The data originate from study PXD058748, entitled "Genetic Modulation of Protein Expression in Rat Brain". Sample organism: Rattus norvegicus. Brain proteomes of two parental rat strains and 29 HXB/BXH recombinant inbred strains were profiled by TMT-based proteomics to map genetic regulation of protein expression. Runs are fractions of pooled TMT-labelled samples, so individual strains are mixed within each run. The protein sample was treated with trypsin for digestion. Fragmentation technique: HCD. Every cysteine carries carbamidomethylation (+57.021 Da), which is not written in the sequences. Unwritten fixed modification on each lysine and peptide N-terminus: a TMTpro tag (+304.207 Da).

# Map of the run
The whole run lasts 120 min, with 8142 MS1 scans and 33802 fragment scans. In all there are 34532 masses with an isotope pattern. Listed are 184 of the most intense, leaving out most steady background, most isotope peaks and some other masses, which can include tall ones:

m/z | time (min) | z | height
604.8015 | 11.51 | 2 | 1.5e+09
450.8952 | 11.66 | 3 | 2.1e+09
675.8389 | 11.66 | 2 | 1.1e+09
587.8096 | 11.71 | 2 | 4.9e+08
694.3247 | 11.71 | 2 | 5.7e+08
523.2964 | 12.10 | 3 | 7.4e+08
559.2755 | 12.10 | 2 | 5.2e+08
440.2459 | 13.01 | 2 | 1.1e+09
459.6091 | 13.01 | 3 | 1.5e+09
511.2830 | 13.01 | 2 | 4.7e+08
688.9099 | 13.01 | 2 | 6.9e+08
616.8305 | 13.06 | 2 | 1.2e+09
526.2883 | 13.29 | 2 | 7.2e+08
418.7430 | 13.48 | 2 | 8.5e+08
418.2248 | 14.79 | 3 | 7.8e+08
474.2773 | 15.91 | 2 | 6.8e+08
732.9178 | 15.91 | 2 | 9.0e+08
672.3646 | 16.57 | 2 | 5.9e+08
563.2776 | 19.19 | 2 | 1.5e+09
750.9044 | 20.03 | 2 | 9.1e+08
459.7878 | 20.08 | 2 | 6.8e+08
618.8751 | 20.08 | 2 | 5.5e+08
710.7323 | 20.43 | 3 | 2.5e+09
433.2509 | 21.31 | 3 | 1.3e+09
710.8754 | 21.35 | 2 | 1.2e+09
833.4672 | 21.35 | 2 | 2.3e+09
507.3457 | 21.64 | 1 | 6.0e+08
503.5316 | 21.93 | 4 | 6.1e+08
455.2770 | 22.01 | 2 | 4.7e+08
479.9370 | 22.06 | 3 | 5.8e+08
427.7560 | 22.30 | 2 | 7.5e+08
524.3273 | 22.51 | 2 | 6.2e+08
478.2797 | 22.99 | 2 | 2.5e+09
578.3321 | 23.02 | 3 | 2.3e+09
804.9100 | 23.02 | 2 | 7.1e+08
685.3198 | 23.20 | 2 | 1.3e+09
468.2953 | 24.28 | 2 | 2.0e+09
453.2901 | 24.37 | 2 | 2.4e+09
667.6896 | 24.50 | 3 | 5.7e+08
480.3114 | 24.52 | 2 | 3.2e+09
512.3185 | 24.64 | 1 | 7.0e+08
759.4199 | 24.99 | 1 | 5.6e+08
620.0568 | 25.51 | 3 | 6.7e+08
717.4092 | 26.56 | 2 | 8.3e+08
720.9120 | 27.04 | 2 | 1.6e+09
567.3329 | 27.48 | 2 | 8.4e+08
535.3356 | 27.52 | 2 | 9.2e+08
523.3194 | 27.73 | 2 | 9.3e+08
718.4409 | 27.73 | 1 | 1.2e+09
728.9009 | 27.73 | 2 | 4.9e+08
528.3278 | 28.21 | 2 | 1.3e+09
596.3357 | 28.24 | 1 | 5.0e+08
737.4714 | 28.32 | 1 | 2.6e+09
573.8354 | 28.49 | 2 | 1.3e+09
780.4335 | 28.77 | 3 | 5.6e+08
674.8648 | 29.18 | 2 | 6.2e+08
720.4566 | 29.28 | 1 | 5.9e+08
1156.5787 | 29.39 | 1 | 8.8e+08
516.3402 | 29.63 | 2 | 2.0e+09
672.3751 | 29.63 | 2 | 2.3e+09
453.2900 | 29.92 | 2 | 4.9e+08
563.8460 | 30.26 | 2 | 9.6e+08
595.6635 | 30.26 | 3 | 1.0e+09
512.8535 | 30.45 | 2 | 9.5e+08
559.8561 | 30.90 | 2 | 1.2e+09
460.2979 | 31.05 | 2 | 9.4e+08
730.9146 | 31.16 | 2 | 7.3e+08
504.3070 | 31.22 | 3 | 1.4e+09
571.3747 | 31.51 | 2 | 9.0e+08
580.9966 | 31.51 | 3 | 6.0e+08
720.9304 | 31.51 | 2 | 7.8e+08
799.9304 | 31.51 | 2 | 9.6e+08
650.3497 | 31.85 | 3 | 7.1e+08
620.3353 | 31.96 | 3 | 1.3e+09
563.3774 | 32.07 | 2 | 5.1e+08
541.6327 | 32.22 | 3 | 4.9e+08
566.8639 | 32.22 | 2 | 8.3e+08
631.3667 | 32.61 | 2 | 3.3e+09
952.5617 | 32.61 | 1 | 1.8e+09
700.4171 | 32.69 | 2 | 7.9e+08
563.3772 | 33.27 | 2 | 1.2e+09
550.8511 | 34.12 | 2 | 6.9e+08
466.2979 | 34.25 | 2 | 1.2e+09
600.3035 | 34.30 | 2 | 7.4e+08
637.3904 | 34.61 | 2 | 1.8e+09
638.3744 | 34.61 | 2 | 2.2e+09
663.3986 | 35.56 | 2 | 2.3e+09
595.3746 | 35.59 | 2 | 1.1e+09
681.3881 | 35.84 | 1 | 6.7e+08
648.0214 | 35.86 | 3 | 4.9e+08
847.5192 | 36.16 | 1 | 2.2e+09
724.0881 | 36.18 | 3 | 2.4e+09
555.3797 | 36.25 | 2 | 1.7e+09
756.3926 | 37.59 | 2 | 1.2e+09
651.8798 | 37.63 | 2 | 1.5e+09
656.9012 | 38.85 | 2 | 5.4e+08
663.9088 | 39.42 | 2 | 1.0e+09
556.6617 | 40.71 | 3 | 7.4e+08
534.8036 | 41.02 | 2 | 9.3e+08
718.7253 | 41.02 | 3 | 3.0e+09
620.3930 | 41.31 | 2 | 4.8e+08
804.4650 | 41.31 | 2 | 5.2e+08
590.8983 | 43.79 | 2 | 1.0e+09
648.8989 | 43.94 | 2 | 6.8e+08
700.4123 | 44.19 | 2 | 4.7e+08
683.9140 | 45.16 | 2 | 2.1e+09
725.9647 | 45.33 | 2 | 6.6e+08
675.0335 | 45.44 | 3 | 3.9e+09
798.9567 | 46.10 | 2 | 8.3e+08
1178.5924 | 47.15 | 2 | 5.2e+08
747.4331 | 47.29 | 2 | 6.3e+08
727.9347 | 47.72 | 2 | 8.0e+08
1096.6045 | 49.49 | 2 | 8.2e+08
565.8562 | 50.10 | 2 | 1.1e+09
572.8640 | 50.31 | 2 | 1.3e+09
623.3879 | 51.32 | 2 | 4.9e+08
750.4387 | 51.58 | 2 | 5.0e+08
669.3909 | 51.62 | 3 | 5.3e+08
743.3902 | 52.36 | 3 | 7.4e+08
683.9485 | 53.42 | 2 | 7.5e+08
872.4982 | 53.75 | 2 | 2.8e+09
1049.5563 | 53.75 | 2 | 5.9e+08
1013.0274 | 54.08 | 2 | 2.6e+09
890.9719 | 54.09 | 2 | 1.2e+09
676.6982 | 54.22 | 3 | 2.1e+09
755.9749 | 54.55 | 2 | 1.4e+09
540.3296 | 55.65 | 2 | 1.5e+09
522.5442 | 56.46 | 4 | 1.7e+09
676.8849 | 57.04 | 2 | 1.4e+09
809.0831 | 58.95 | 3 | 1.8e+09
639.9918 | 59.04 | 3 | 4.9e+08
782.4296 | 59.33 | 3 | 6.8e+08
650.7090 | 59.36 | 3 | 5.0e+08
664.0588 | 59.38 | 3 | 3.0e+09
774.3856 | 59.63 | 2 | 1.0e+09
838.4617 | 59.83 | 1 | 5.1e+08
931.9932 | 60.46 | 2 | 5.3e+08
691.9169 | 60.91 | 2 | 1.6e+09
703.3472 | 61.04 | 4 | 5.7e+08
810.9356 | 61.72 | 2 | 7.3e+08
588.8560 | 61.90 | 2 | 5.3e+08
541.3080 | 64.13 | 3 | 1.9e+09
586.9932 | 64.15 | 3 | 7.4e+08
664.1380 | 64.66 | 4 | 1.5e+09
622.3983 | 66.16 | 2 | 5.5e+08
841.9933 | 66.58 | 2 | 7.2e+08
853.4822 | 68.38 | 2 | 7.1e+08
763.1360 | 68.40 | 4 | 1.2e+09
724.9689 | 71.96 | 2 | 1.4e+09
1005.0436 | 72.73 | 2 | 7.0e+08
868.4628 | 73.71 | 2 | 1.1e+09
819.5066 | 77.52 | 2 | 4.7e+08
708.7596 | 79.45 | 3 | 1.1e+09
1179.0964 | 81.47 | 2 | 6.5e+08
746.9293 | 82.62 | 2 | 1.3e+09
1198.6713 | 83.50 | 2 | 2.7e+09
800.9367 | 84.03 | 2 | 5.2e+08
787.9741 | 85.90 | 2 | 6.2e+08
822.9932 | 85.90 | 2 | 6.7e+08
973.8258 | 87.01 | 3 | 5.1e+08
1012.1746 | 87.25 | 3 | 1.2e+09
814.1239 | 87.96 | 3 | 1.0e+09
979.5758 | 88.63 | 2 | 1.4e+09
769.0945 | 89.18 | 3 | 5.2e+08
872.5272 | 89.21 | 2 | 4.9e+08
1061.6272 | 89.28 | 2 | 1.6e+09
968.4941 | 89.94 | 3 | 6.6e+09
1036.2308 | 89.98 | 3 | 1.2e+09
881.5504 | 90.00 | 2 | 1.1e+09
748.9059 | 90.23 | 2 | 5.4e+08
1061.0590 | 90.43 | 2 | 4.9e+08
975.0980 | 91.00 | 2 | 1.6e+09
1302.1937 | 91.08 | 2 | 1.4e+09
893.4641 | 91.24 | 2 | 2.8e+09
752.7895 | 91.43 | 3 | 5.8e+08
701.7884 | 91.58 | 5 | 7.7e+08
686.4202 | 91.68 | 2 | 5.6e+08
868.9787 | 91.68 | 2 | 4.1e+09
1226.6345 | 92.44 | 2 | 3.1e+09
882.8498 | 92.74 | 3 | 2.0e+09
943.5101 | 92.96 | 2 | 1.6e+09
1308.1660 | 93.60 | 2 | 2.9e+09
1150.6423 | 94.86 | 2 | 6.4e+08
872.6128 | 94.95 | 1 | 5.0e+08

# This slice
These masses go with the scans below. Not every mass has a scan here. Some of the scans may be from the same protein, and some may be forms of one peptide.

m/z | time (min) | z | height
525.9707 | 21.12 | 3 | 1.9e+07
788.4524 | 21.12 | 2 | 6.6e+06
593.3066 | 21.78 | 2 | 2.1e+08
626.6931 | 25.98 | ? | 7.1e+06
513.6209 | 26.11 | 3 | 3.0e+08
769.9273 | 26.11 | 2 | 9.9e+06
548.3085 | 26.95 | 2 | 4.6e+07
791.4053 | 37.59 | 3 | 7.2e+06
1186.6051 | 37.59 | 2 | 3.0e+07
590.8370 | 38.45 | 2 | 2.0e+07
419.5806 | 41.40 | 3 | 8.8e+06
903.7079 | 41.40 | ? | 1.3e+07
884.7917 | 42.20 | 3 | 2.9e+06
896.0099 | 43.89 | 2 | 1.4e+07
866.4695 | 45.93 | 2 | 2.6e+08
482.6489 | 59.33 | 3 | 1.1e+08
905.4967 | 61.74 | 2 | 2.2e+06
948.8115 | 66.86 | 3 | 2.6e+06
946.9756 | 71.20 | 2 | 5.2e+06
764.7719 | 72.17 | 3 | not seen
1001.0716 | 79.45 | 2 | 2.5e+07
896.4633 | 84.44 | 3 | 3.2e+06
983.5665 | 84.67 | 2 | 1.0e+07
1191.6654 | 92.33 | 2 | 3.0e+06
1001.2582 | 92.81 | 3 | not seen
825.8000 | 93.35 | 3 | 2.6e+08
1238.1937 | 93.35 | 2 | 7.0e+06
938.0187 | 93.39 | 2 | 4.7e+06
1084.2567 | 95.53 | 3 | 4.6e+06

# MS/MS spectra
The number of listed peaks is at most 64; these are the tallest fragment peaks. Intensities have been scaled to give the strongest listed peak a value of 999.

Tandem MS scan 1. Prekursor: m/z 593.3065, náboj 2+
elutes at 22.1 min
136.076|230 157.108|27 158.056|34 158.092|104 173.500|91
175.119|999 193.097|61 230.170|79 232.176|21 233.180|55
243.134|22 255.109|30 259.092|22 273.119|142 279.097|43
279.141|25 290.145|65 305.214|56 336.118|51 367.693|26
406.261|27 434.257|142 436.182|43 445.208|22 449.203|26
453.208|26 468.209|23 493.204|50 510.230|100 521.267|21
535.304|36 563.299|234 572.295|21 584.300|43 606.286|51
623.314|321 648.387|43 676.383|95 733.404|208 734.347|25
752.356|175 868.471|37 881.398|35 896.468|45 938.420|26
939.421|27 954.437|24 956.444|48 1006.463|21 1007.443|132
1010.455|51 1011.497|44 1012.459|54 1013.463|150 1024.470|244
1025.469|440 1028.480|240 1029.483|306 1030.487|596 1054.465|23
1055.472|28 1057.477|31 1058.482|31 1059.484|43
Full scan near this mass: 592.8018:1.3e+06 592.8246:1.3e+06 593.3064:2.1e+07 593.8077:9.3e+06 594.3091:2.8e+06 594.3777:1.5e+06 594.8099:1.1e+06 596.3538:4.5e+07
Putative peptide: EELGYDR 0.99
From: Modulator of VRAC current 1 (Mlc1, D4ABB2)
Fragment ions:
y1: 175.119
y2: 290.145
y3: 453.208
y4: 510.230
y5: 623.314
y6: 752.356
b1: 434.257
b2: 563.299
b3: 676.383
b4: 733.404
b5: 896.468
b6: 1011.497
y1-H2O: 157.108
y1-NH3: 158.092
y2-NH3: 273.119
y3-NH3: 436.182
y4-NH3: 493.204
y5-NH3: 606.286
y6-H2O: 734.347
a1: 406.261
a2: 535.304
a3: 648.387
a5: 868.471
precursor-H2O 2+: 584.300
int. EL: 243.134
int. YD: 279.097
int. GYD: 336.118
int. LGYD: 449.203
immonium Y: 136.076
cleaved tag: 305.214

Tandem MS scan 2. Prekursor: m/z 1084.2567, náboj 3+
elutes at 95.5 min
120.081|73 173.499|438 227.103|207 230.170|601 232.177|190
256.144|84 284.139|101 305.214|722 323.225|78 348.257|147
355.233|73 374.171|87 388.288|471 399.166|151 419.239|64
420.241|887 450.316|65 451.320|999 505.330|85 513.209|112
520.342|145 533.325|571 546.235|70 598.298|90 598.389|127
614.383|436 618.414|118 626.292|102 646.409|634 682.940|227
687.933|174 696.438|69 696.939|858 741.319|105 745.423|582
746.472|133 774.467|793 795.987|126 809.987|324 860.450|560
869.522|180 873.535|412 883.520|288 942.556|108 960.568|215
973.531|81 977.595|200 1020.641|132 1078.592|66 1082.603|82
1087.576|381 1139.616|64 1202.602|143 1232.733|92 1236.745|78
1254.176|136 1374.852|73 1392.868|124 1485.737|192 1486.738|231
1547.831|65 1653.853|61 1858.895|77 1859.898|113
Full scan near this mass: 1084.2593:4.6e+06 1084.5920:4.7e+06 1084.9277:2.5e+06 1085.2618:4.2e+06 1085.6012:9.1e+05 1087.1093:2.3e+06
Putative peptide: DLLQVSKPEFPWDNIDMYK 0.99
From: Proenkephalin-A (Penk, P04094)
Fragment ions:
y1: 451.320
y2: 614.383
y3: 745.423
y4: 860.450
y5: 973.531
y6: 1087.576
y7: 1202.602
y9: 1485.737
y12: 1858.895
b1: 420.241
b2: 533.325
b3: 646.409
b4: 774.467
b5: 873.535
b6: 960.568
b7: 1392.868
b7 2+: 696.939
b9 2+: 809.987
b10 2+: 883.520
b13 2+: 1082.603
b14 2+: 1139.616
b6-H2O: 942.556
b7-H2O: 1374.852
b7-H2O 2+: 687.933
a2: 505.330
a3: 618.414
a4: 746.472
precursor-NH3 3+: 1078.592
int. PE: 227.103
int. PW-CO: 256.144
int. PW: 284.139
int. LLQ: 355.233
int. PEF: 374.171
int. PWD: 399.166
int. PWDN: 513.209
int. SK: 520.342
int. FPWD: 546.235
int. PWDNI: 626.292
int. PWDNID: 741.319
immonium F: 120.081
cleaved tag: 305.214
y9 isotope: 1486.738
y12 isotope: 1859.898

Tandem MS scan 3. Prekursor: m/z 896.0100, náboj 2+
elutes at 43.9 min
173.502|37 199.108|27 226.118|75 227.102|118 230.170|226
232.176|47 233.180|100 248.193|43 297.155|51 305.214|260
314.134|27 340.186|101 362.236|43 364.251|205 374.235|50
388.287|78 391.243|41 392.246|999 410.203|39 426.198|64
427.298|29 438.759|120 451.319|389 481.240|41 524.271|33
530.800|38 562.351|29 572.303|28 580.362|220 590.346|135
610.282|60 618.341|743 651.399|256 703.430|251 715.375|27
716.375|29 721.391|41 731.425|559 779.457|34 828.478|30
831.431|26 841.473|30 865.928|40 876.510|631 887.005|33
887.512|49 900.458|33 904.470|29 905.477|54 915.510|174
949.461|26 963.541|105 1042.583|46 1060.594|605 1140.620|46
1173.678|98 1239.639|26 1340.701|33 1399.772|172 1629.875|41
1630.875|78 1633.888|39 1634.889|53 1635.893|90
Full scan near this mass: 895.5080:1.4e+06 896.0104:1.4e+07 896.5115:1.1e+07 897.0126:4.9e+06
Putative peptide: SPELPSPQAEK 0.99
From: Mitochondrial disaggregase (Clpb, Q9WTT2)
Fragment ions:
y1: 451.319
y2: 580.362
y3: 651.399
y4: 779.457
y5: 876.510
y5 2+: 438.759
y6: 963.541
y7: 1060.594
y7 2+: 530.800
y8: 1173.678
y10: 1399.772
b1: 392.246
b3: 618.341
b4: 731.425
b5: 828.478
b6: 915.510
b8: 1140.620
b10: 1340.701
y2-H2O: 562.351
y7-H2O: 1042.583
a1: 364.251
a3: 590.346
a4: 703.430
a6: 887.512
precursor-H2O 2+: 887.005
int. PE-CO: 199.108
int. PQ: 226.118
int. PE: 227.102
int. PQA: 297.155
int. PEL: 340.186
int. PSPQ: 410.203
int. PQAE: 426.198
int. PSPQA: 481.240
int. PELPS: 524.271
int. PSPQAE: 610.282
cleaved tag: 305.214

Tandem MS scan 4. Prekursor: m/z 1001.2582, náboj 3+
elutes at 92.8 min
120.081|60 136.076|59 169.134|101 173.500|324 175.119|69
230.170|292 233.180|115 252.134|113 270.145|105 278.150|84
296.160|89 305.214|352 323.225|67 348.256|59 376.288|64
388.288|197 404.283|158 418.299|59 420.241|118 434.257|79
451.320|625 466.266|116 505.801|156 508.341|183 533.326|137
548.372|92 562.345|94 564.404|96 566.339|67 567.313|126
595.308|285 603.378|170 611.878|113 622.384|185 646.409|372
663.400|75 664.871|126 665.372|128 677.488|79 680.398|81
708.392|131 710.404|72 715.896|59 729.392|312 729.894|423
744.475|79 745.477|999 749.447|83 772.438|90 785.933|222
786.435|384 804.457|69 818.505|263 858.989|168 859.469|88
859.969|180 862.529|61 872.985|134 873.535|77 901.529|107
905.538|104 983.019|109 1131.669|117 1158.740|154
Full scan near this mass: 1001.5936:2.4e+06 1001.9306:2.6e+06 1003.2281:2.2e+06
Putative peptide: SGLTPLHLVAQEGHVPVADVLIK 0.99
From: Ankyrin 1 (Ank1, A0A8I5ZJ94)
Fragment ions:
y1: 451.320
y2: 564.404
y3: 677.488
y8: 1158.740
b4: 663.400
b6: 873.535
b7 2+: 505.801
b9 2+: 611.878
b13 2+: 804.457
b14 2+: 872.985
cleaved tag: 305.214

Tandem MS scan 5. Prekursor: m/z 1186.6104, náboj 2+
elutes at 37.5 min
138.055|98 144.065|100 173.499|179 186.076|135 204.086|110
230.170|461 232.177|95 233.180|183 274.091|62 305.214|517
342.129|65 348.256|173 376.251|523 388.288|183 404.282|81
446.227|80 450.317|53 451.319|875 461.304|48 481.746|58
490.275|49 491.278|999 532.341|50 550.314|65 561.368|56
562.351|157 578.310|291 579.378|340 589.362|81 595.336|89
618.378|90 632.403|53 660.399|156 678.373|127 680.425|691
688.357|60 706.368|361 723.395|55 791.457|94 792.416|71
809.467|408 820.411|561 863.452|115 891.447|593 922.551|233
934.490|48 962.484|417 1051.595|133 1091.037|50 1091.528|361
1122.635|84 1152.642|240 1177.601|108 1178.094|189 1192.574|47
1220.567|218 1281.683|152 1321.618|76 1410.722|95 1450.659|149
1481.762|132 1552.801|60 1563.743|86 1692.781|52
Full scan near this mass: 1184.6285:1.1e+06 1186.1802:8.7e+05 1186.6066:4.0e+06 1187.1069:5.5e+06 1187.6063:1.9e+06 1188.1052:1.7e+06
Putative peptide: ADSQNAAEETELETQK 0.99
From: WD repeat-containing protein 44 (Wdr44, Q9R037)
Fragment ions:
y1: 451.319
y2: 579.378
y3: 680.425
y4: 809.467
y5: 922.551
y6: 1051.595
y7: 1152.642
y8: 1281.683
y9: 1410.722
y10: 1481.762
y11: 1552.801
b1: 376.251
b2: 491.278
b3: 578.310
b4: 706.368
b5: 820.411
b6: 891.447
b7: 962.484
b8: 1091.528
b9: 1220.567
b10: 1321.618
b11: 1450.659
b12: 1563.743
b13: 1692.781
y2-H2O: 561.368
y2-NH3: 562.351
y4-H2O: 791.457
b4-H2O: 688.357
a1: 348.256
a3: 550.314
a4: 678.373
a5: 792.416
a6: 863.452
a7: 934.490
a9: 1192.574
precursor-H2O 2+: 1177.601
precursor-NH3 2+: 1178.094
cleaved tag: 305.214

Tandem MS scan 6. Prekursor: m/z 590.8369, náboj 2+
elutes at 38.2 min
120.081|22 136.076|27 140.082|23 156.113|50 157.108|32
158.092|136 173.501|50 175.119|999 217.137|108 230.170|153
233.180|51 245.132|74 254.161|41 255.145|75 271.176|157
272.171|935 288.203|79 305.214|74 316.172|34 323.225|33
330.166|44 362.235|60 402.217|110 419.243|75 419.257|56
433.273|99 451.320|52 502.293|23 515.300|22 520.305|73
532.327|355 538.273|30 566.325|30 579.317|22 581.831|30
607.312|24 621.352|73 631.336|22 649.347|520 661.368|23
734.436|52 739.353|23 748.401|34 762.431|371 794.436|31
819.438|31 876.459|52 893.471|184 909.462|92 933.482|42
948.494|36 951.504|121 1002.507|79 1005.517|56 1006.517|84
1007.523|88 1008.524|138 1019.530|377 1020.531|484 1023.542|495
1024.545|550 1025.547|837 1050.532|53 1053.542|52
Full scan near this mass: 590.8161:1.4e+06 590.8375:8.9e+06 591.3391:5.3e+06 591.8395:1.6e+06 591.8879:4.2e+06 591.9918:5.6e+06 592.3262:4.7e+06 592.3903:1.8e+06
Putative peptide: GASEIMLR 0.99
From: Plasma membrane calcium-transporting ATPase 4 (Atp2b4, Q64542)
Fragment ions:
y1: 175.119
y2: 288.203
y3: 419.243
y4: 532.327
y5: 661.368
y6: 748.401
y7: 819.438
b1: 362.235
b2: 433.273
b3: 520.305
b4: 649.347
b5: 762.431
b6: 893.471
y1-H2O: 157.108
y1-NH3: 158.092
y2-NH3: 271.176
y3-NH3: 402.217
y4-NH3: 515.300
b3-H2O: 502.293
b4-H2O: 631.336
a4: 621.352
a5: 734.436
precursor-H2O 2+: 581.831
int. SEI: 330.166
cleaved tag: 305.214

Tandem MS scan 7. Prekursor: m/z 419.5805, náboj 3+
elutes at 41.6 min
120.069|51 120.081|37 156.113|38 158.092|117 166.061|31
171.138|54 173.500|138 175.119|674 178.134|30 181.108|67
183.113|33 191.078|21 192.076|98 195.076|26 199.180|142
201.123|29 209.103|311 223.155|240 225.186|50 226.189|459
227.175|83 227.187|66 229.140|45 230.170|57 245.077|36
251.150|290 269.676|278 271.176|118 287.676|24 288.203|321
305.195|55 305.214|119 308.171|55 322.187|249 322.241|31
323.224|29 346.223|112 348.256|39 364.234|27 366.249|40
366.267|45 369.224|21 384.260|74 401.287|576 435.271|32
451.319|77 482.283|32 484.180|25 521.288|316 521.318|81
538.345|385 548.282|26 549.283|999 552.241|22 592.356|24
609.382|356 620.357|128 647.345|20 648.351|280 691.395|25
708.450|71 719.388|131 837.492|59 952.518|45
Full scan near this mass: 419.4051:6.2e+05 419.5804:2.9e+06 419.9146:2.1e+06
Putative peptide: DEVALLHR 0.50; or DEVALHLR 0.45
The peaks leave doubt about the order of one residue pair.
From: Calcium homeostasis modulator family member 4 (Calhm4, D3ZDN4), if the peptide is right
Fragment ions (best match):
y1: 175.119
y4: 538.345
y4 2+: 269.676
y5: 609.382
y5 2+: 305.195
y6: 708.450
y7: 837.492
b2: 549.283
b3: 648.351
b4: 719.388
y1-NH3: 158.092
y4-NH3: 521.318
y5-NH3: 592.356
a2: 521.288
a3: 620.357
a4: 691.395
int. LL-CO: 199.180
int. LH-CO: 223.155
int. LL: 227.175
int. LH: 251.150
int. LLH: 364.234
int. ALLH: 435.271
cleaved tag: 305.214

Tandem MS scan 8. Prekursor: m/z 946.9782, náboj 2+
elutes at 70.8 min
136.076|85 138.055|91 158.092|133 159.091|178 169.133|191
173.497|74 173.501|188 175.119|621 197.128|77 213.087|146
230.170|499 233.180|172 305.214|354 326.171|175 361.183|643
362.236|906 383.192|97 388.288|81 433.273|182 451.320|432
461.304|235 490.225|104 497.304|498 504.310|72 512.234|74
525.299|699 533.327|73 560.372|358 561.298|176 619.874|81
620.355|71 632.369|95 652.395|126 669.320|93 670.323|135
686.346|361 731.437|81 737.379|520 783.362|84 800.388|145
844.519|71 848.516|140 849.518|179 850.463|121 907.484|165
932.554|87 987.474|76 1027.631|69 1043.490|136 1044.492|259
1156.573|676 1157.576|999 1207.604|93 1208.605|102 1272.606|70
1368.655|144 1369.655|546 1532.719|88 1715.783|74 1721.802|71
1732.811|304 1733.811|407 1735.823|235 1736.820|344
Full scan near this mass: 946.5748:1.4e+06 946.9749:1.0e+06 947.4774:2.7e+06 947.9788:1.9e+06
Putative peptide: GYPDIGWNPVEGER 0.99
From: Ryanodine receptor 2 (Ryr2, B0LPN4)
Fragment ions:
y1: 175.119
y3: 361.183
y4: 490.225
y6: 686.346
y7: 800.388
y9: 1043.490
y10: 1156.573
y12: 1368.655
b1: 362.236
b2: 525.299
b4: 737.379
b5: 850.463
b6: 907.484
b8: 1207.604
y1-NH3: 158.092
y6-NH3: 669.320
y7-NH3: 783.362
a2: 497.304
int. PV-CO: 169.133
int. PV: 197.128
int. PD: 213.087
int. PDI: 326.171
int. PDIG: 383.192
int. PVEGE: 512.234
immonium Y: 136.076
immonium W: 159.091
cleaved tag: 305.214
b8 isotope: 1208.605

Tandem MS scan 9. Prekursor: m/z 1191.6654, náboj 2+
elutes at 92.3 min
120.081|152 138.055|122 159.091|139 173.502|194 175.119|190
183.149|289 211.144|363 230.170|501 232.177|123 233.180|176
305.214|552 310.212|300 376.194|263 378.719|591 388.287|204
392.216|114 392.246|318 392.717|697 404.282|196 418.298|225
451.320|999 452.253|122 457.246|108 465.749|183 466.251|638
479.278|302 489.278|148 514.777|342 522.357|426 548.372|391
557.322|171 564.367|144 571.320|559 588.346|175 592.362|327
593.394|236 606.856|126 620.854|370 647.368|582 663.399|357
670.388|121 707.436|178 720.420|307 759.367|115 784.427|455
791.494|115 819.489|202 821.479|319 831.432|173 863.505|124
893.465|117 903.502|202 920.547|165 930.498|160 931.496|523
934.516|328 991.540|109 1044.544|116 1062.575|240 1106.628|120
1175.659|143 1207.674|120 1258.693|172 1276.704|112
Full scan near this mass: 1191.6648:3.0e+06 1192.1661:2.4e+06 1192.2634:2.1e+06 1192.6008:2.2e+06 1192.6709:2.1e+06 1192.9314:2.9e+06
Putative peptide: SSLAGVDGALTWVNNAAK 0.99
From: DNA topoisomerase 2 (Top2b, A0A8I5Y7L4)
Fragment ions:
y1: 451.320
y2: 522.357
y3: 593.394
y4: 707.436
y5: 821.479
y6: 920.547
y7: 1106.628
y8: 1207.674
b1: 392.246
b2: 479.278
b3: 592.362
b4: 663.399
b5: 720.420
b6: 819.489
b7: 934.516
b8: 991.540
b9: 1062.575
b10: 1175.659
b11: 1276.704
b11-H2O: 1258.693
a3: 564.367
a6: 791.494
immonium W: 159.091
cleaved tag: 305.214
Probable second peptide in the scan: LNDHFPLVVWQTGSGTQTNMNVNEVISNR [z=3] - y1 175.119, y3 376.194, y4 489.278, y5 588.346, b3 647.368, b4 784.427, y7 831.432, y8 930.498, b5 931.496, y9 1044.544

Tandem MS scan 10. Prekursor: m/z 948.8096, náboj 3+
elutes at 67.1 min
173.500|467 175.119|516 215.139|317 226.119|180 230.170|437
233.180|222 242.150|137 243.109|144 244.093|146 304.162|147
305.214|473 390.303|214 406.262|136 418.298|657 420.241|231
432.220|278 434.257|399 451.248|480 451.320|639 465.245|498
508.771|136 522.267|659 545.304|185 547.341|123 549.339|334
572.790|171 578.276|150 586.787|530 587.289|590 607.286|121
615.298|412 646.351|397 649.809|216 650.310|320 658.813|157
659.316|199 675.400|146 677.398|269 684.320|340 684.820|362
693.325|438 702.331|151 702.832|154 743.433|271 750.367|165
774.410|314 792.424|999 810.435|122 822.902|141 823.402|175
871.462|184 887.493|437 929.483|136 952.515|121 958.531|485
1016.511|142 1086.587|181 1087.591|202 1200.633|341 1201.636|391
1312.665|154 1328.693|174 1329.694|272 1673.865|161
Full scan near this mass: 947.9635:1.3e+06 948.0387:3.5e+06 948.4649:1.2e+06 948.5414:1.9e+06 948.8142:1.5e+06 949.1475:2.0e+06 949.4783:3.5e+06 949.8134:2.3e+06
Putative peptide: IMQDHNEGSSLQNQALQTLQER 0.99
From: Golgin subfamily A member 5 (Golga5, Q3ZU82)
Fragment ions:
y1: 175.119
y2: 304.162
y3: 432.220
y4: 545.304
y5: 646.351
y6: 774.410
y7: 887.493
y8: 958.531
y9: 1086.587
y10: 1200.633
y11: 1328.693
b1: 418.298
b2: 549.339
b3: 677.398
b4: 792.424
b5: 929.483
b5 2+: 465.245
b6 2+: 522.267
b7 2+: 586.787
b8 2+: 615.298
b9 2+: 658.813
b10 2+: 702.331
b12 2+: 822.902
b7-NH3 2+: 578.276
b9-H2O 2+: 649.809
b10-H2O 2+: 693.325
a1: 390.303
int. TL: 215.139
int. LQ: 242.150
int. QN: 243.109
int. QD: 244.093
cleaved tag: 305.214
b7 2+ isotope: 587.289
b9-H2O 2+ isotope: 650.310
b9 2+ isotope: 659.316
b10 2+ isotope: 702.832
b12 2+ isotope: 823.402
y9 isotope: 1087.591
y10 isotope: 1201.636
y11 isotope: 1329.694

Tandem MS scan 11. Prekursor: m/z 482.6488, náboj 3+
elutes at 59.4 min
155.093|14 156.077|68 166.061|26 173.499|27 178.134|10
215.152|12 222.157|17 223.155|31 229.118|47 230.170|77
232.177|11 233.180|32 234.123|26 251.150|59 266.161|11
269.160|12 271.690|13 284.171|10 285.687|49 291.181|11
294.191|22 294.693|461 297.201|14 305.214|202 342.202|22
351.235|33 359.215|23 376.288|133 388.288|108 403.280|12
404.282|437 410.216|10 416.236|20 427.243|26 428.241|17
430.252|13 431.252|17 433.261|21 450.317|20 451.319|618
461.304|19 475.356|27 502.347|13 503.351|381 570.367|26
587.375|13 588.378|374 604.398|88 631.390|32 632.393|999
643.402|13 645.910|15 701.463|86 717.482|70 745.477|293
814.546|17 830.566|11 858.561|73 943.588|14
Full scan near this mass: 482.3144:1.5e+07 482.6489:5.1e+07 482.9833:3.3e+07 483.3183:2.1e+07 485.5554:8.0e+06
Putative peptide: VVELLHK 0.85; or VVEILHK 0.15
The sequence fits with Ile and with Leu.
From: Ankyrin 1 (Ank1, A0A8I5ZJ94)
Fragment ions (best match):
y1: 451.319
y2: 588.378
y2 2+: 294.693
y3: 701.463
y3 2+: 351.235
y4: 814.546
y5: 943.588
b1: 404.282
b2: 503.351
b3: 632.393
b4: 745.477
b5: 858.561
y2-H2O: 570.367
a1: 376.288
a2: 475.356
a3: 604.398
a4: 717.482
a5: 830.566
int. LH-CO: 223.155
int. VE: 229.118
int. LH: 251.150
int. VEL: 342.202
cleaved tag: 305.214

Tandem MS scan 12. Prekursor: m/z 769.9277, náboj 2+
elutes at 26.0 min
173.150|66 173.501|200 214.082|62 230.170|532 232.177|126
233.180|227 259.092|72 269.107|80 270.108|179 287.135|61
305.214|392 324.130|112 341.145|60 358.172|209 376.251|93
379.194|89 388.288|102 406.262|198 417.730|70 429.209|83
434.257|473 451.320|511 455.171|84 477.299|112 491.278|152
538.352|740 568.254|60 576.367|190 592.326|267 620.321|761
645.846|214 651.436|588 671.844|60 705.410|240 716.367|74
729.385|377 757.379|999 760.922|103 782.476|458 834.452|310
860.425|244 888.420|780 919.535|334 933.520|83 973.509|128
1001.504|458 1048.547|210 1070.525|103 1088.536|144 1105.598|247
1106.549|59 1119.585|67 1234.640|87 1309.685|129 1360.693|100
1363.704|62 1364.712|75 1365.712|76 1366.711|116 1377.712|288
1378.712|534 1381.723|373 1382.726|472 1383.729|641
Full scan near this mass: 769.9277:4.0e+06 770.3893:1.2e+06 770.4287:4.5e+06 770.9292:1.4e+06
Putative peptide: EGEHMLSK 0.99
From: Synaptojanin-1 (Synj1, Q62910)
Fragment ions:
y1: 451.320
y2: 538.352
y3: 651.436
y4: 782.476
y5: 919.535
y7: 1105.598
b1: 434.257
b2: 491.278
b3: 620.321
b4: 757.379
b4 2+: 379.194
b5: 888.420
b6: 1001.504
b7: 1088.536
b7-H2O: 1070.525
a1: 406.262
a3: 592.326
a4: 729.385
a5: 860.425
a6: 973.509
precursor-H2O 2+: 760.922
int. HM: 269.107
int. GEH: 324.130
int. GEHM: 455.171
cleaved tag: 305.214

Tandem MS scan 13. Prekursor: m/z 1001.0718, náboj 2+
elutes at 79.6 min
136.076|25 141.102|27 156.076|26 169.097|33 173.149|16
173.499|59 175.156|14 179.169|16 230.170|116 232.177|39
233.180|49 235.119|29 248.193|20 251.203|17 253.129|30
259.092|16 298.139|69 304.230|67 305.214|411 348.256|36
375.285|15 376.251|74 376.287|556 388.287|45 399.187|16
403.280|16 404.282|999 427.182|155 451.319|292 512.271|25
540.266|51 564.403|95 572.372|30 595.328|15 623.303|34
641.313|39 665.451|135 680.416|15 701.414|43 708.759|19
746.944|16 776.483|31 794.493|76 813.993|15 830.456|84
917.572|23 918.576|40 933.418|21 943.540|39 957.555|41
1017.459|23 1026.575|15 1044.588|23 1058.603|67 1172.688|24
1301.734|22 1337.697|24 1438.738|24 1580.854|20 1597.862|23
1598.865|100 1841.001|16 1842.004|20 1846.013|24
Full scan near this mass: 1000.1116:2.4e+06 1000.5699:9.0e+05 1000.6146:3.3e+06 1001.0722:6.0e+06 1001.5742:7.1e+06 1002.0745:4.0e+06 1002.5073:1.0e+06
Putative peptide: VPAEEITYETLK 0.99
From: EFR3 homolog B (Efr3b, A0A8I5ZM57)
Fragment ions:
y1: 451.319
y2: 564.403
y3: 665.451
y4: 794.493
y5: 957.555
y6: 1058.603
y11: 1597.862
b1: 404.282
b3: 572.372
b4: 701.414
b5: 830.456
b6: 943.540
b7: 1044.588
y4-H2O: 776.483
b7-H2O: 1026.575
a1: 376.287
int. PA-CO: 141.102
int. PA: 169.097
int. EE: 259.092
int. PAE: 298.139
int. PAEE: 427.182
int. PAEEI: 540.266
int. PAEEIT: 641.313
immonium Y: 136.076
cleaved tag: 305.214

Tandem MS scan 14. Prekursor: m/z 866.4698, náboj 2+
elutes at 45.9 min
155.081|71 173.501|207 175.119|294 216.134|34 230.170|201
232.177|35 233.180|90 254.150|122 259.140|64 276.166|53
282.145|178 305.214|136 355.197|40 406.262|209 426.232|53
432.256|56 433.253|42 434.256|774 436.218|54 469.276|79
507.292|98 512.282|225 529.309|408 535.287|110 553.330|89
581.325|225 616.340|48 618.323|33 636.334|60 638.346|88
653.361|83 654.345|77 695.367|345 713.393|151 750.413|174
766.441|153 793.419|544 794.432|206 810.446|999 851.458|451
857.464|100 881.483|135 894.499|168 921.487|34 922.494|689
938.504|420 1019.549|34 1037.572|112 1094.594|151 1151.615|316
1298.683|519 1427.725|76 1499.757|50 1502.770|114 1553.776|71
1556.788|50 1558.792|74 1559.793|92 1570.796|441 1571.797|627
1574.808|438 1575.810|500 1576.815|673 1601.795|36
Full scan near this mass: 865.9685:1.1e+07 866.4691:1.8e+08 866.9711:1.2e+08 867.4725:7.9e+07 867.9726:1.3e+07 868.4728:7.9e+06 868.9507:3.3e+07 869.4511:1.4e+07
Putative peptide: EFGGVGAPPSPGVTR 0.99
From: Synaptojanin-1 (Synj1, Q62910)
Fragment ions:
y1: 175.119
y2: 276.166
y4: 432.256
y5: 529.309
y6: 616.340
y7: 713.393
y8: 810.446
y9: 881.483
y10: 938.504
y11: 1037.572
y12: 1094.594
y13: 1151.615
y14: 1298.683
b1: 434.256
b2: 581.325
b3: 638.346
b4: 695.367
b5: 794.432
b6: 851.458
b7: 922.494
b8: 1019.549
y2-NH3: 259.140
y5-NH3: 512.282
y8-NH3: 793.419
a1: 406.262
a2: 553.330
a5: 766.441
a7: 894.499
precursor-H2O 2+: 857.464
int. PG: 155.081
int. PGV: 254.150
int. PPS: 282.145
int. PGVT: 355.197
int. PPSPG: 436.218
int. PPSPGV: 535.287
cleaved tag: 305.214

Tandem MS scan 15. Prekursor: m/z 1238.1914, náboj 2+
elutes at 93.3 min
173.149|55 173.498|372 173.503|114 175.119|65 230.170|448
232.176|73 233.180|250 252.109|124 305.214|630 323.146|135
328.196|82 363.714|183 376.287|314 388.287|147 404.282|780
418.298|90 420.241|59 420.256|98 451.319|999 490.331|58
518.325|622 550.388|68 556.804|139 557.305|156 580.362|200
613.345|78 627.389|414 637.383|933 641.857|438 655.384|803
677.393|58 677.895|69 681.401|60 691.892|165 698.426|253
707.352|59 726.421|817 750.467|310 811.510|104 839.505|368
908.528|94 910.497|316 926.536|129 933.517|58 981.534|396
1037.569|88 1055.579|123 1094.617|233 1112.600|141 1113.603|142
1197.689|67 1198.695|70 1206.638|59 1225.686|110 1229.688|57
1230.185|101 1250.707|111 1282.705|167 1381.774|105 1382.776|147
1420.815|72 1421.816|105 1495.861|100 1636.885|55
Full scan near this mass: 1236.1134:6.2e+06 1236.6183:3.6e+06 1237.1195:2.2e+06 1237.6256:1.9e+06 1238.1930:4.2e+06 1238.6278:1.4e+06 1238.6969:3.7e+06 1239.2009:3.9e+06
Putative peptide: VNHALSEGLGVIACIGEK 0.99
From: Triosephosphate isomerase (Tpi1, P48500)
Fragment ions:
y1: 451.319
y2: 580.362
y3: 637.383
y4: 750.467
y5: 910.497
y6: 981.534
y7: 1094.617
y9: 1250.707
y11: 1420.815
y13: 1636.885
b1: 404.282
b2: 518.325
b3: 655.384
b4: 726.421
b5: 839.505
b6: 926.536
b7: 1055.579
b8: 1112.600
b9: 1225.686
b9 2+: 613.345
b10: 1282.705
b10 2+: 641.857
b11: 1381.774
b6-H2O: 908.528
b7-H2O: 1037.569
a1: 376.287
a2: 490.331
a3: 627.389
a4: 698.426
a5: 811.510
a9: 1197.689
precursor-NH3 2+: 1229.688
int. NH: 252.109
int. NHA: 323.146
cleaved tag: 305.214
b8 isotope: 1113.603
a9 isotope: 1198.695
precursor-NH3 2+ isotope: 1230.185
b11 isotope: 1382.776
y11 isotope: 1421.816

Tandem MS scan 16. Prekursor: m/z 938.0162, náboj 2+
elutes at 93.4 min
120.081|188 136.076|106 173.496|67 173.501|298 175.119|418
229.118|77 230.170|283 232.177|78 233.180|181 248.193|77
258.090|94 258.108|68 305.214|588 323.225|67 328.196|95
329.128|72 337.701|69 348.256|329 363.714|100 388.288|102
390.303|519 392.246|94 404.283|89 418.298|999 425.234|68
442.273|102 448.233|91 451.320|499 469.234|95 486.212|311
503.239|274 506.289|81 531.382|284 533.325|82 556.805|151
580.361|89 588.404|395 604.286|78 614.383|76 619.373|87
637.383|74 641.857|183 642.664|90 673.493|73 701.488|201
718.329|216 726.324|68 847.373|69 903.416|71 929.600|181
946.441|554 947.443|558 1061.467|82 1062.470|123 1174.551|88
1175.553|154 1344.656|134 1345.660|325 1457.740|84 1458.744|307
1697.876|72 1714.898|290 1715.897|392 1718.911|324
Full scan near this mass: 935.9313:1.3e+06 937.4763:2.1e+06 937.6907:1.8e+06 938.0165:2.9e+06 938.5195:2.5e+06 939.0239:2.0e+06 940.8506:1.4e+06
Putative peptide: LLGILDVENTPCAR 0.99
From: Cytochrome c oxidase assembly protein COX20, mitochondrial (Cox20, A0ABK0KZQ7)
Fragment ions:
y1: 175.119
y4: 503.239
y5: 604.286
y6: 718.329
y7: 847.373
y8: 946.441
y9: 1061.467
y10: 1174.551
y12: 1344.656
y13: 1457.740
b1: 418.298
b2: 531.382
b3: 588.404
b4: 701.488
b6: 929.600
y4-NH3: 486.212
a1: 390.303
a4: 673.493
int. PCA: 329.128
cleaved tag: 305.214
y8 isotope: 947.443

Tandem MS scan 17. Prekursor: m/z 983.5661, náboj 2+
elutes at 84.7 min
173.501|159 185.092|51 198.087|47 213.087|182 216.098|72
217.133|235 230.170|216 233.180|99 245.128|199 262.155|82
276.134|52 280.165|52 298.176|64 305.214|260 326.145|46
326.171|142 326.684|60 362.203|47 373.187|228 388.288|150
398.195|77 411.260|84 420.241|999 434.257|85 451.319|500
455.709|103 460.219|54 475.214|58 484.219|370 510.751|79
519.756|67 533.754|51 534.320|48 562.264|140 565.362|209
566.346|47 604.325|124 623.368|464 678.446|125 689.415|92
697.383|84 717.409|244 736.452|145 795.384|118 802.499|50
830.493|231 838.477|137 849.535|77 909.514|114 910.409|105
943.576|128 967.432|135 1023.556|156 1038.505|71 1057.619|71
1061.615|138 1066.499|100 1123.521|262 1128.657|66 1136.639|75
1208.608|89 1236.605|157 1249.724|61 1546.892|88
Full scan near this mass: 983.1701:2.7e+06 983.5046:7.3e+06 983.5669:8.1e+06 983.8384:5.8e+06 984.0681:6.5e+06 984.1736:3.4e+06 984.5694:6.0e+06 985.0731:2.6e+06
Putative peptide: DPSLLINACLNK 0.99
From: WD repeat domain 13 (Wdr13, G3V6Q3)
Fragment ions:
y1: 451.319
y2: 565.362
y3: 678.446
y4: 838.477
y5: 909.514
y6: 1023.556
y7: 1136.639
y8: 1249.724
y11: 1546.892
b1: 420.241
b3: 604.325
b4: 717.409
b5: 830.493
b6: 943.576
b7: 1057.619
b8: 1128.657
a4: 689.415
a5: 802.499
int. PSL-H2O: 280.165
int. PSL: 298.176
int. PSLL: 411.260
cleaved tag: 305.214

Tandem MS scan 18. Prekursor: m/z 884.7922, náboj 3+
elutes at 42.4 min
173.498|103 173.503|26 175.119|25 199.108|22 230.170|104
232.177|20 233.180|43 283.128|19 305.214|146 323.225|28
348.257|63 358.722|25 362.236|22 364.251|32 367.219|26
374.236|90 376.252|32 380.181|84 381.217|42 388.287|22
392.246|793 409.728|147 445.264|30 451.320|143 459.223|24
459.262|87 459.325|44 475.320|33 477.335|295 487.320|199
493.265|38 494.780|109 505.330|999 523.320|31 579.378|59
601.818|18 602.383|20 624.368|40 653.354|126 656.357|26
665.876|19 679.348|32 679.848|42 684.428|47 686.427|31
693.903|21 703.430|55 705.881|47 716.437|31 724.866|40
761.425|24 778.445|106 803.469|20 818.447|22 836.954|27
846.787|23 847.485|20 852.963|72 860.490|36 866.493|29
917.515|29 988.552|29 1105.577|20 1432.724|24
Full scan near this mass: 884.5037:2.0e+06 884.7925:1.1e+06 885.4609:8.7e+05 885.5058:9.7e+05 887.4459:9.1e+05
Putative peptide: AFTHGVAMTGGGGVNMGSHQK 0.99
From: Gamma-adducin (Add3, Q62847)
Fragment ions:
y1: 451.320
y2: 579.378
y3: 716.437
y3 2+: 358.722
y4: 803.469
y5: 860.490
y7: 1105.577
y12: 1432.724
b1: 376.252
b2: 523.320
b3: 624.368
b4: 761.425
b4 2+: 381.217
b5: 818.447
b5 2+: 409.728
b6: 917.515
b6 2+: 459.262
b7: 988.552
b7 2+: 494.780
b13 2+: 724.866
y11-H2O 2+: 679.348
y11-NH3 2+: 679.848
b9-H2O 2+: 601.818
a1: 348.257
cleaved tag: 305.214

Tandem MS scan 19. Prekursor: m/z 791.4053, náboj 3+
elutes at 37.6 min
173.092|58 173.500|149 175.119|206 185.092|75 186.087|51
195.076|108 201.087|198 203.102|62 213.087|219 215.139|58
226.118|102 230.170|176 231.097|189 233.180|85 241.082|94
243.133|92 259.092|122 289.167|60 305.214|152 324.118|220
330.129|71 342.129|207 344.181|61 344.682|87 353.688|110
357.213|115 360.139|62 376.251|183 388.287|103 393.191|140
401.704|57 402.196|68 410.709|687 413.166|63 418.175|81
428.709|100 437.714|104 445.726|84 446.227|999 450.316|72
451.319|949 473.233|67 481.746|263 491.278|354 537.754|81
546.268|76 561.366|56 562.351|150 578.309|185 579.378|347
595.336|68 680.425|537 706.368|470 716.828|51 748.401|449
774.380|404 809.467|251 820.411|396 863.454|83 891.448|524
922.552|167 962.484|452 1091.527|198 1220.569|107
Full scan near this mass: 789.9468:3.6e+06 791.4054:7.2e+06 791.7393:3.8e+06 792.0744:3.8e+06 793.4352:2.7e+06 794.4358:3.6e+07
Same neutral mass as scan 5, in a different charge state and at about the same time. The peaks in common include scan 5's b7, b8, b9, y1, y2, y3, y4 and y5.
Putative peptide: ADSQNAAEETELETQK 0.99
From: WD repeat-containing protein 44 (Wdr44, Q9R037)
Fragment ions:
y1: 451.319
y2: 579.378
y3: 680.425
y4: 809.467
y5: 922.552
b1: 376.251
b2: 491.278
b3: 578.309
b4: 706.368
b5: 820.411
b6: 891.448
b7: 962.484
b8: 1091.527
b9: 1220.569
y2-H2O: 561.366
y2-NH3: 562.351
a6: 863.454
int. AE-CO: 173.092
int. NA: 186.087
int. AE: 201.087
int. ET-CO: 203.102
int. ET-H2O: 213.087
int. EL-CO: 215.139
int. ET: 231.097
int. EE-H2O: 241.082
int. EL: 243.133
int. EE: 259.092
int. AEE: 330.129
int. EET-H2O: 342.129
int. TEL: 344.181
int. EET: 360.139
cleaved tag: 305.214

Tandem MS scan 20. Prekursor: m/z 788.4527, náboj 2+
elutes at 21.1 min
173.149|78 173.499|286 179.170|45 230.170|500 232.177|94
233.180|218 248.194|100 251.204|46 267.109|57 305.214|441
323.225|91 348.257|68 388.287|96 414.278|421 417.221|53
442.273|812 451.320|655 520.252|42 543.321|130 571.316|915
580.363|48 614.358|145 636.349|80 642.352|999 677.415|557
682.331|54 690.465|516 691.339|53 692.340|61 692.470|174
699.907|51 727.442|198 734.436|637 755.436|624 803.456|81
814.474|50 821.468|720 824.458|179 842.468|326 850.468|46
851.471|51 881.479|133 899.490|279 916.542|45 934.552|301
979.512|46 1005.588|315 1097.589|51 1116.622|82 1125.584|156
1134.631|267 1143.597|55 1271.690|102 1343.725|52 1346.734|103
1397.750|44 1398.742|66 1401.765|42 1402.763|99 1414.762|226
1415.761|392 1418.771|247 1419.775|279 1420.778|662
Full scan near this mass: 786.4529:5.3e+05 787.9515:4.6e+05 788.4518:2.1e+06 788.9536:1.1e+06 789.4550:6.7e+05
Putative peptide: HEALSGPEK 0.99
From: Ubiquitin carboxyl-terminal hydrolase MINDY-1 (Mindy1, Q5BJQ2)
Fragment ions:
y1: 451.320
y2: 580.363
y3: 677.415
y4: 734.436
y5: 821.468
y6: 934.552
y7: 1005.588
y8: 1134.631
b1: 442.273
b2: 571.316
b3: 642.352
b4: 755.436
b5: 842.468
b6: 899.490
b8: 1125.584
y5-H2O: 803.456
y6-H2O: 916.542
y8-H2O: 1116.622
b5-H2O: 824.458
b6-H2O: 881.479
a1: 414.278
a2: 543.321
a3: 614.358
a4: 727.442
a5: 814.474
a8: 1097.589
cleaved tag: 305.214

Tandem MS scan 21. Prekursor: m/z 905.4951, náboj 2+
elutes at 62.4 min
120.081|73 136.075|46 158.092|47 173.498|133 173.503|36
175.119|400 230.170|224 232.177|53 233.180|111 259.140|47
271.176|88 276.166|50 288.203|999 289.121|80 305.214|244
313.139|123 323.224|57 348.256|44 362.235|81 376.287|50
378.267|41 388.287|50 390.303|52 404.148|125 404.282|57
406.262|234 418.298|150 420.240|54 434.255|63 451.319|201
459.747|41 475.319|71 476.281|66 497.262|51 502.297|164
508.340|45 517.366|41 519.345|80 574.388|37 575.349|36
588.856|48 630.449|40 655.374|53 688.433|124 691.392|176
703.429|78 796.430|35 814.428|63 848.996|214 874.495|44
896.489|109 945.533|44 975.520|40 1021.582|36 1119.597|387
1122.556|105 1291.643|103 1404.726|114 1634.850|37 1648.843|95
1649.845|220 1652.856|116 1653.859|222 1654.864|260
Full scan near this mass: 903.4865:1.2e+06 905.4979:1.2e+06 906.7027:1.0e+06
Putative peptide: TLGDSSAGELVLSTR 0.99
From: Platelet-derived growth factor receptor beta (Pdgfrb, Q05030)
Fragment ions:
y1: 175.119
y2: 276.166
y4: 476.281
y5: 575.349
y6: 688.433
y8: 874.495
y9: 945.533
y11: 1119.597
y13: 1291.643
y14: 1404.726
b1: 406.262
b2: 519.345
b4: 691.392
b9: 1122.556
y1-NH3: 158.092
y2-NH3: 259.140
a1: 378.267
precursor-H2O 2+: 896.489
cleaved tag: 305.214

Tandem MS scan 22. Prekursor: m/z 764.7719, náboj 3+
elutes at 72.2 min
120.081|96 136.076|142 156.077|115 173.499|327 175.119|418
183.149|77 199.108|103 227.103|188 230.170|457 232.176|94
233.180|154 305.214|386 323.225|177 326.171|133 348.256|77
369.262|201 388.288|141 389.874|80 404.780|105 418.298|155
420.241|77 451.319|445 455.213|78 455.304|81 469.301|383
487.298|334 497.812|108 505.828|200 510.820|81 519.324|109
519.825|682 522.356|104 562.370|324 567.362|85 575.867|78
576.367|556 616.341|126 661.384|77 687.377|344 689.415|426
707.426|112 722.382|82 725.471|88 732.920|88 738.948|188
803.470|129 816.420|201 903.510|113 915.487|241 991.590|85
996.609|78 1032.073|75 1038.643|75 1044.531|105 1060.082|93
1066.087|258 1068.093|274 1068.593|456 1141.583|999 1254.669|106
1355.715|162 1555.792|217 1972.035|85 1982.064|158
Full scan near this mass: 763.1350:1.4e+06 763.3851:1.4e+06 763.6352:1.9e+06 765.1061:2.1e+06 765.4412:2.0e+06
Putative peptide: KAETLPEVEAELAQR 0.99
From: PTPRF interacting protein alpha 1 (Ppfia1, A0A0G2K3L9)
Fragment ions:
y1: 175.119
y4: 487.298
y5: 616.341
y6: 687.377
y7: 816.420
y8: 915.487
y9: 1044.531
y10: 1141.583
y11: 1254.669
y12: 1355.715
y14: 1555.792
b1 2+: 369.262
b2 2+: 404.780
b3 2+: 469.301
b4: 1038.643
b4 2+: 519.825
b5 2+: 576.367
b7 2+: 689.415
b8 2+: 738.948
b9 2+: 803.470
b11 2+: 903.510
b4-H2O 2+: 510.820
b5-H2O 2+: 567.362
int. PE-CO: 199.108
int. PE: 227.103
int. PEV: 326.171
int. PEVE: 455.213
cleaved tag: 305.214

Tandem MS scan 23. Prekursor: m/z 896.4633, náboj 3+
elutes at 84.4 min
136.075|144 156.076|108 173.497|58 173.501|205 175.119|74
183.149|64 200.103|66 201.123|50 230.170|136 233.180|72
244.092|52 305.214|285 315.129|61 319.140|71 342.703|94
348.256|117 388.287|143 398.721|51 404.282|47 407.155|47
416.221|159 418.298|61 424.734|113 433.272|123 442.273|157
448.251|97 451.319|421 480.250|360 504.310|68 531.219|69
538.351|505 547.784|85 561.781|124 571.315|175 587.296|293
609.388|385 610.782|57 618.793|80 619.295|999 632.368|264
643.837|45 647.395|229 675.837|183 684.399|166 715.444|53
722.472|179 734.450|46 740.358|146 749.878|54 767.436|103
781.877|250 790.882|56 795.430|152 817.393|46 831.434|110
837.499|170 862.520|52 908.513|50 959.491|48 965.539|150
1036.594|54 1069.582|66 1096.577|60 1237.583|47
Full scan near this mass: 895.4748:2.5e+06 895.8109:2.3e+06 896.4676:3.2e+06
Putative peptide: HELM(ox)QYDLETAAQDLASK 0.99
From: Sorting nexin-4 (Snx4, A0A8I6AAD8)
Fragment ions:
y1: 451.319
y2: 538.351
y3: 609.388
y4: 722.472
y5: 837.499
y7: 1036.594
b1: 442.273
b2: 571.315
b3: 684.399
b3 2+: 342.703
b4: 831.434
b4 2+: 416.221
b5: 959.491
b5 2+: 480.250
b6 2+: 561.781
b7: 1237.583
b7 2+: 619.295
b8 2+: 675.837
b9 2+: 740.358
b10 2+: 790.882
b4-CH4SO: 767.436
b7-NH3 2+: 610.782
b10-H2O 2+: 781.877
b11-H2O 2+: 817.393
int. AQ: 200.103
int. QD: 244.092
int. AQD: 315.129
int. QYD: 407.155
immonium Y: 136.075
cleaved tag: 305.214

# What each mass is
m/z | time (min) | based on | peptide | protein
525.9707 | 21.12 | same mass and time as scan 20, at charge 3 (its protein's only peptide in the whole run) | HEALSGPEK | Mindy1 (rests on one peptide)
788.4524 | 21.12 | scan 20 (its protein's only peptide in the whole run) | HEALSGPEK | Mindy1 (rests on one peptide)
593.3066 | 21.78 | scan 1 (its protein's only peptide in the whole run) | EELGYDR | Mlc1 (rests on one peptide)
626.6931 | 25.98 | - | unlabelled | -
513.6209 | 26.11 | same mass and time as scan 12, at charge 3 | EGEHMLSK | Synj1
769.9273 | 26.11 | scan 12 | EGEHMLSK | Synj1
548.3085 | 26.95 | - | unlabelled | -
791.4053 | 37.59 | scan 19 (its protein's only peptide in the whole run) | ADSQNAAEETELETQK | Wdr44 (rests on one peptide)
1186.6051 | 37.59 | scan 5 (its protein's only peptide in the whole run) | ADSQNAAEETELETQK | Wdr44 (rests on one peptide)
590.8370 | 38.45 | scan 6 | GASEIMLR | Atp2b4
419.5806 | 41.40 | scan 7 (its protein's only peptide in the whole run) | DEVALLHR (uncertain) | Calhm4, if the peptide is right (rests on one peptide)
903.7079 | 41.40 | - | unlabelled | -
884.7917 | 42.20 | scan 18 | AFTHGVAMTGGGGVNMGSHQK | Add3
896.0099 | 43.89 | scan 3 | SPELPSPQAEK | Clpb
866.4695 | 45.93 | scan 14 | EFGGVGAPPSPGVTR | Synj1
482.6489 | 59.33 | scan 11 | VVELLHK | Ank1
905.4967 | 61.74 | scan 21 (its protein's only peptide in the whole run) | TLGDSSAGELVLSTR | Pdgfrb (rests on one peptide)
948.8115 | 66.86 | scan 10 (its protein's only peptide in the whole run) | IMQDHNEGSSLQNQALQTLQER | Golga5 (rests on one peptide)
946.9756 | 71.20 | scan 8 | GYPDIGWNPVEGER | Ryr2
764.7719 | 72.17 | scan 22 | KAETLPEVEAELAQR | Ppfia1
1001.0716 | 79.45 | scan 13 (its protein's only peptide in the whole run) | VPAEEITYETLK | Efr3b (rests on one peptide)
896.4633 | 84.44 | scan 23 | HELM(ox)QYDLETAAQDLASK | Snx4
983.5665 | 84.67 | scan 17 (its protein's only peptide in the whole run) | DPSLLINACLNK | Wdr13 (rests on one peptide)
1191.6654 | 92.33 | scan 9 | SSLAGVDGALTWVNNAAK | Top2b
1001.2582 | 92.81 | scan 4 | SGLTPLHLVAQEGHVPVADVLIK | Ank1
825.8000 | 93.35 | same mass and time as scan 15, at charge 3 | VNHALSEGLGVIACIGEK | Tpi1
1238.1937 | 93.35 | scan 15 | VNHALSEGLGVIACIGEK | Tpi1
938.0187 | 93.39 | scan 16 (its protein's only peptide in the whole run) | LLGILDVENTPCAR | Cox20 (rests on one peptide)
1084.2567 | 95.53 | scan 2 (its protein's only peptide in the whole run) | DLLQVSKPEFPWDNIDMYK | Penk (rests on one peptide)

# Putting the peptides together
- Scans 4 and 11: 2 peptides of Ankyrin 1 (Ank1, A0A8I5ZJ94). These scans cover residues 94-100 and 700-722 of its 1908 residues.
- Scans 12 and 14: 2 peptides of Synaptojanin-1 (Synj1, Q62910). These scans cover residues 306-313 and 1138-1152 of its 1574 residues.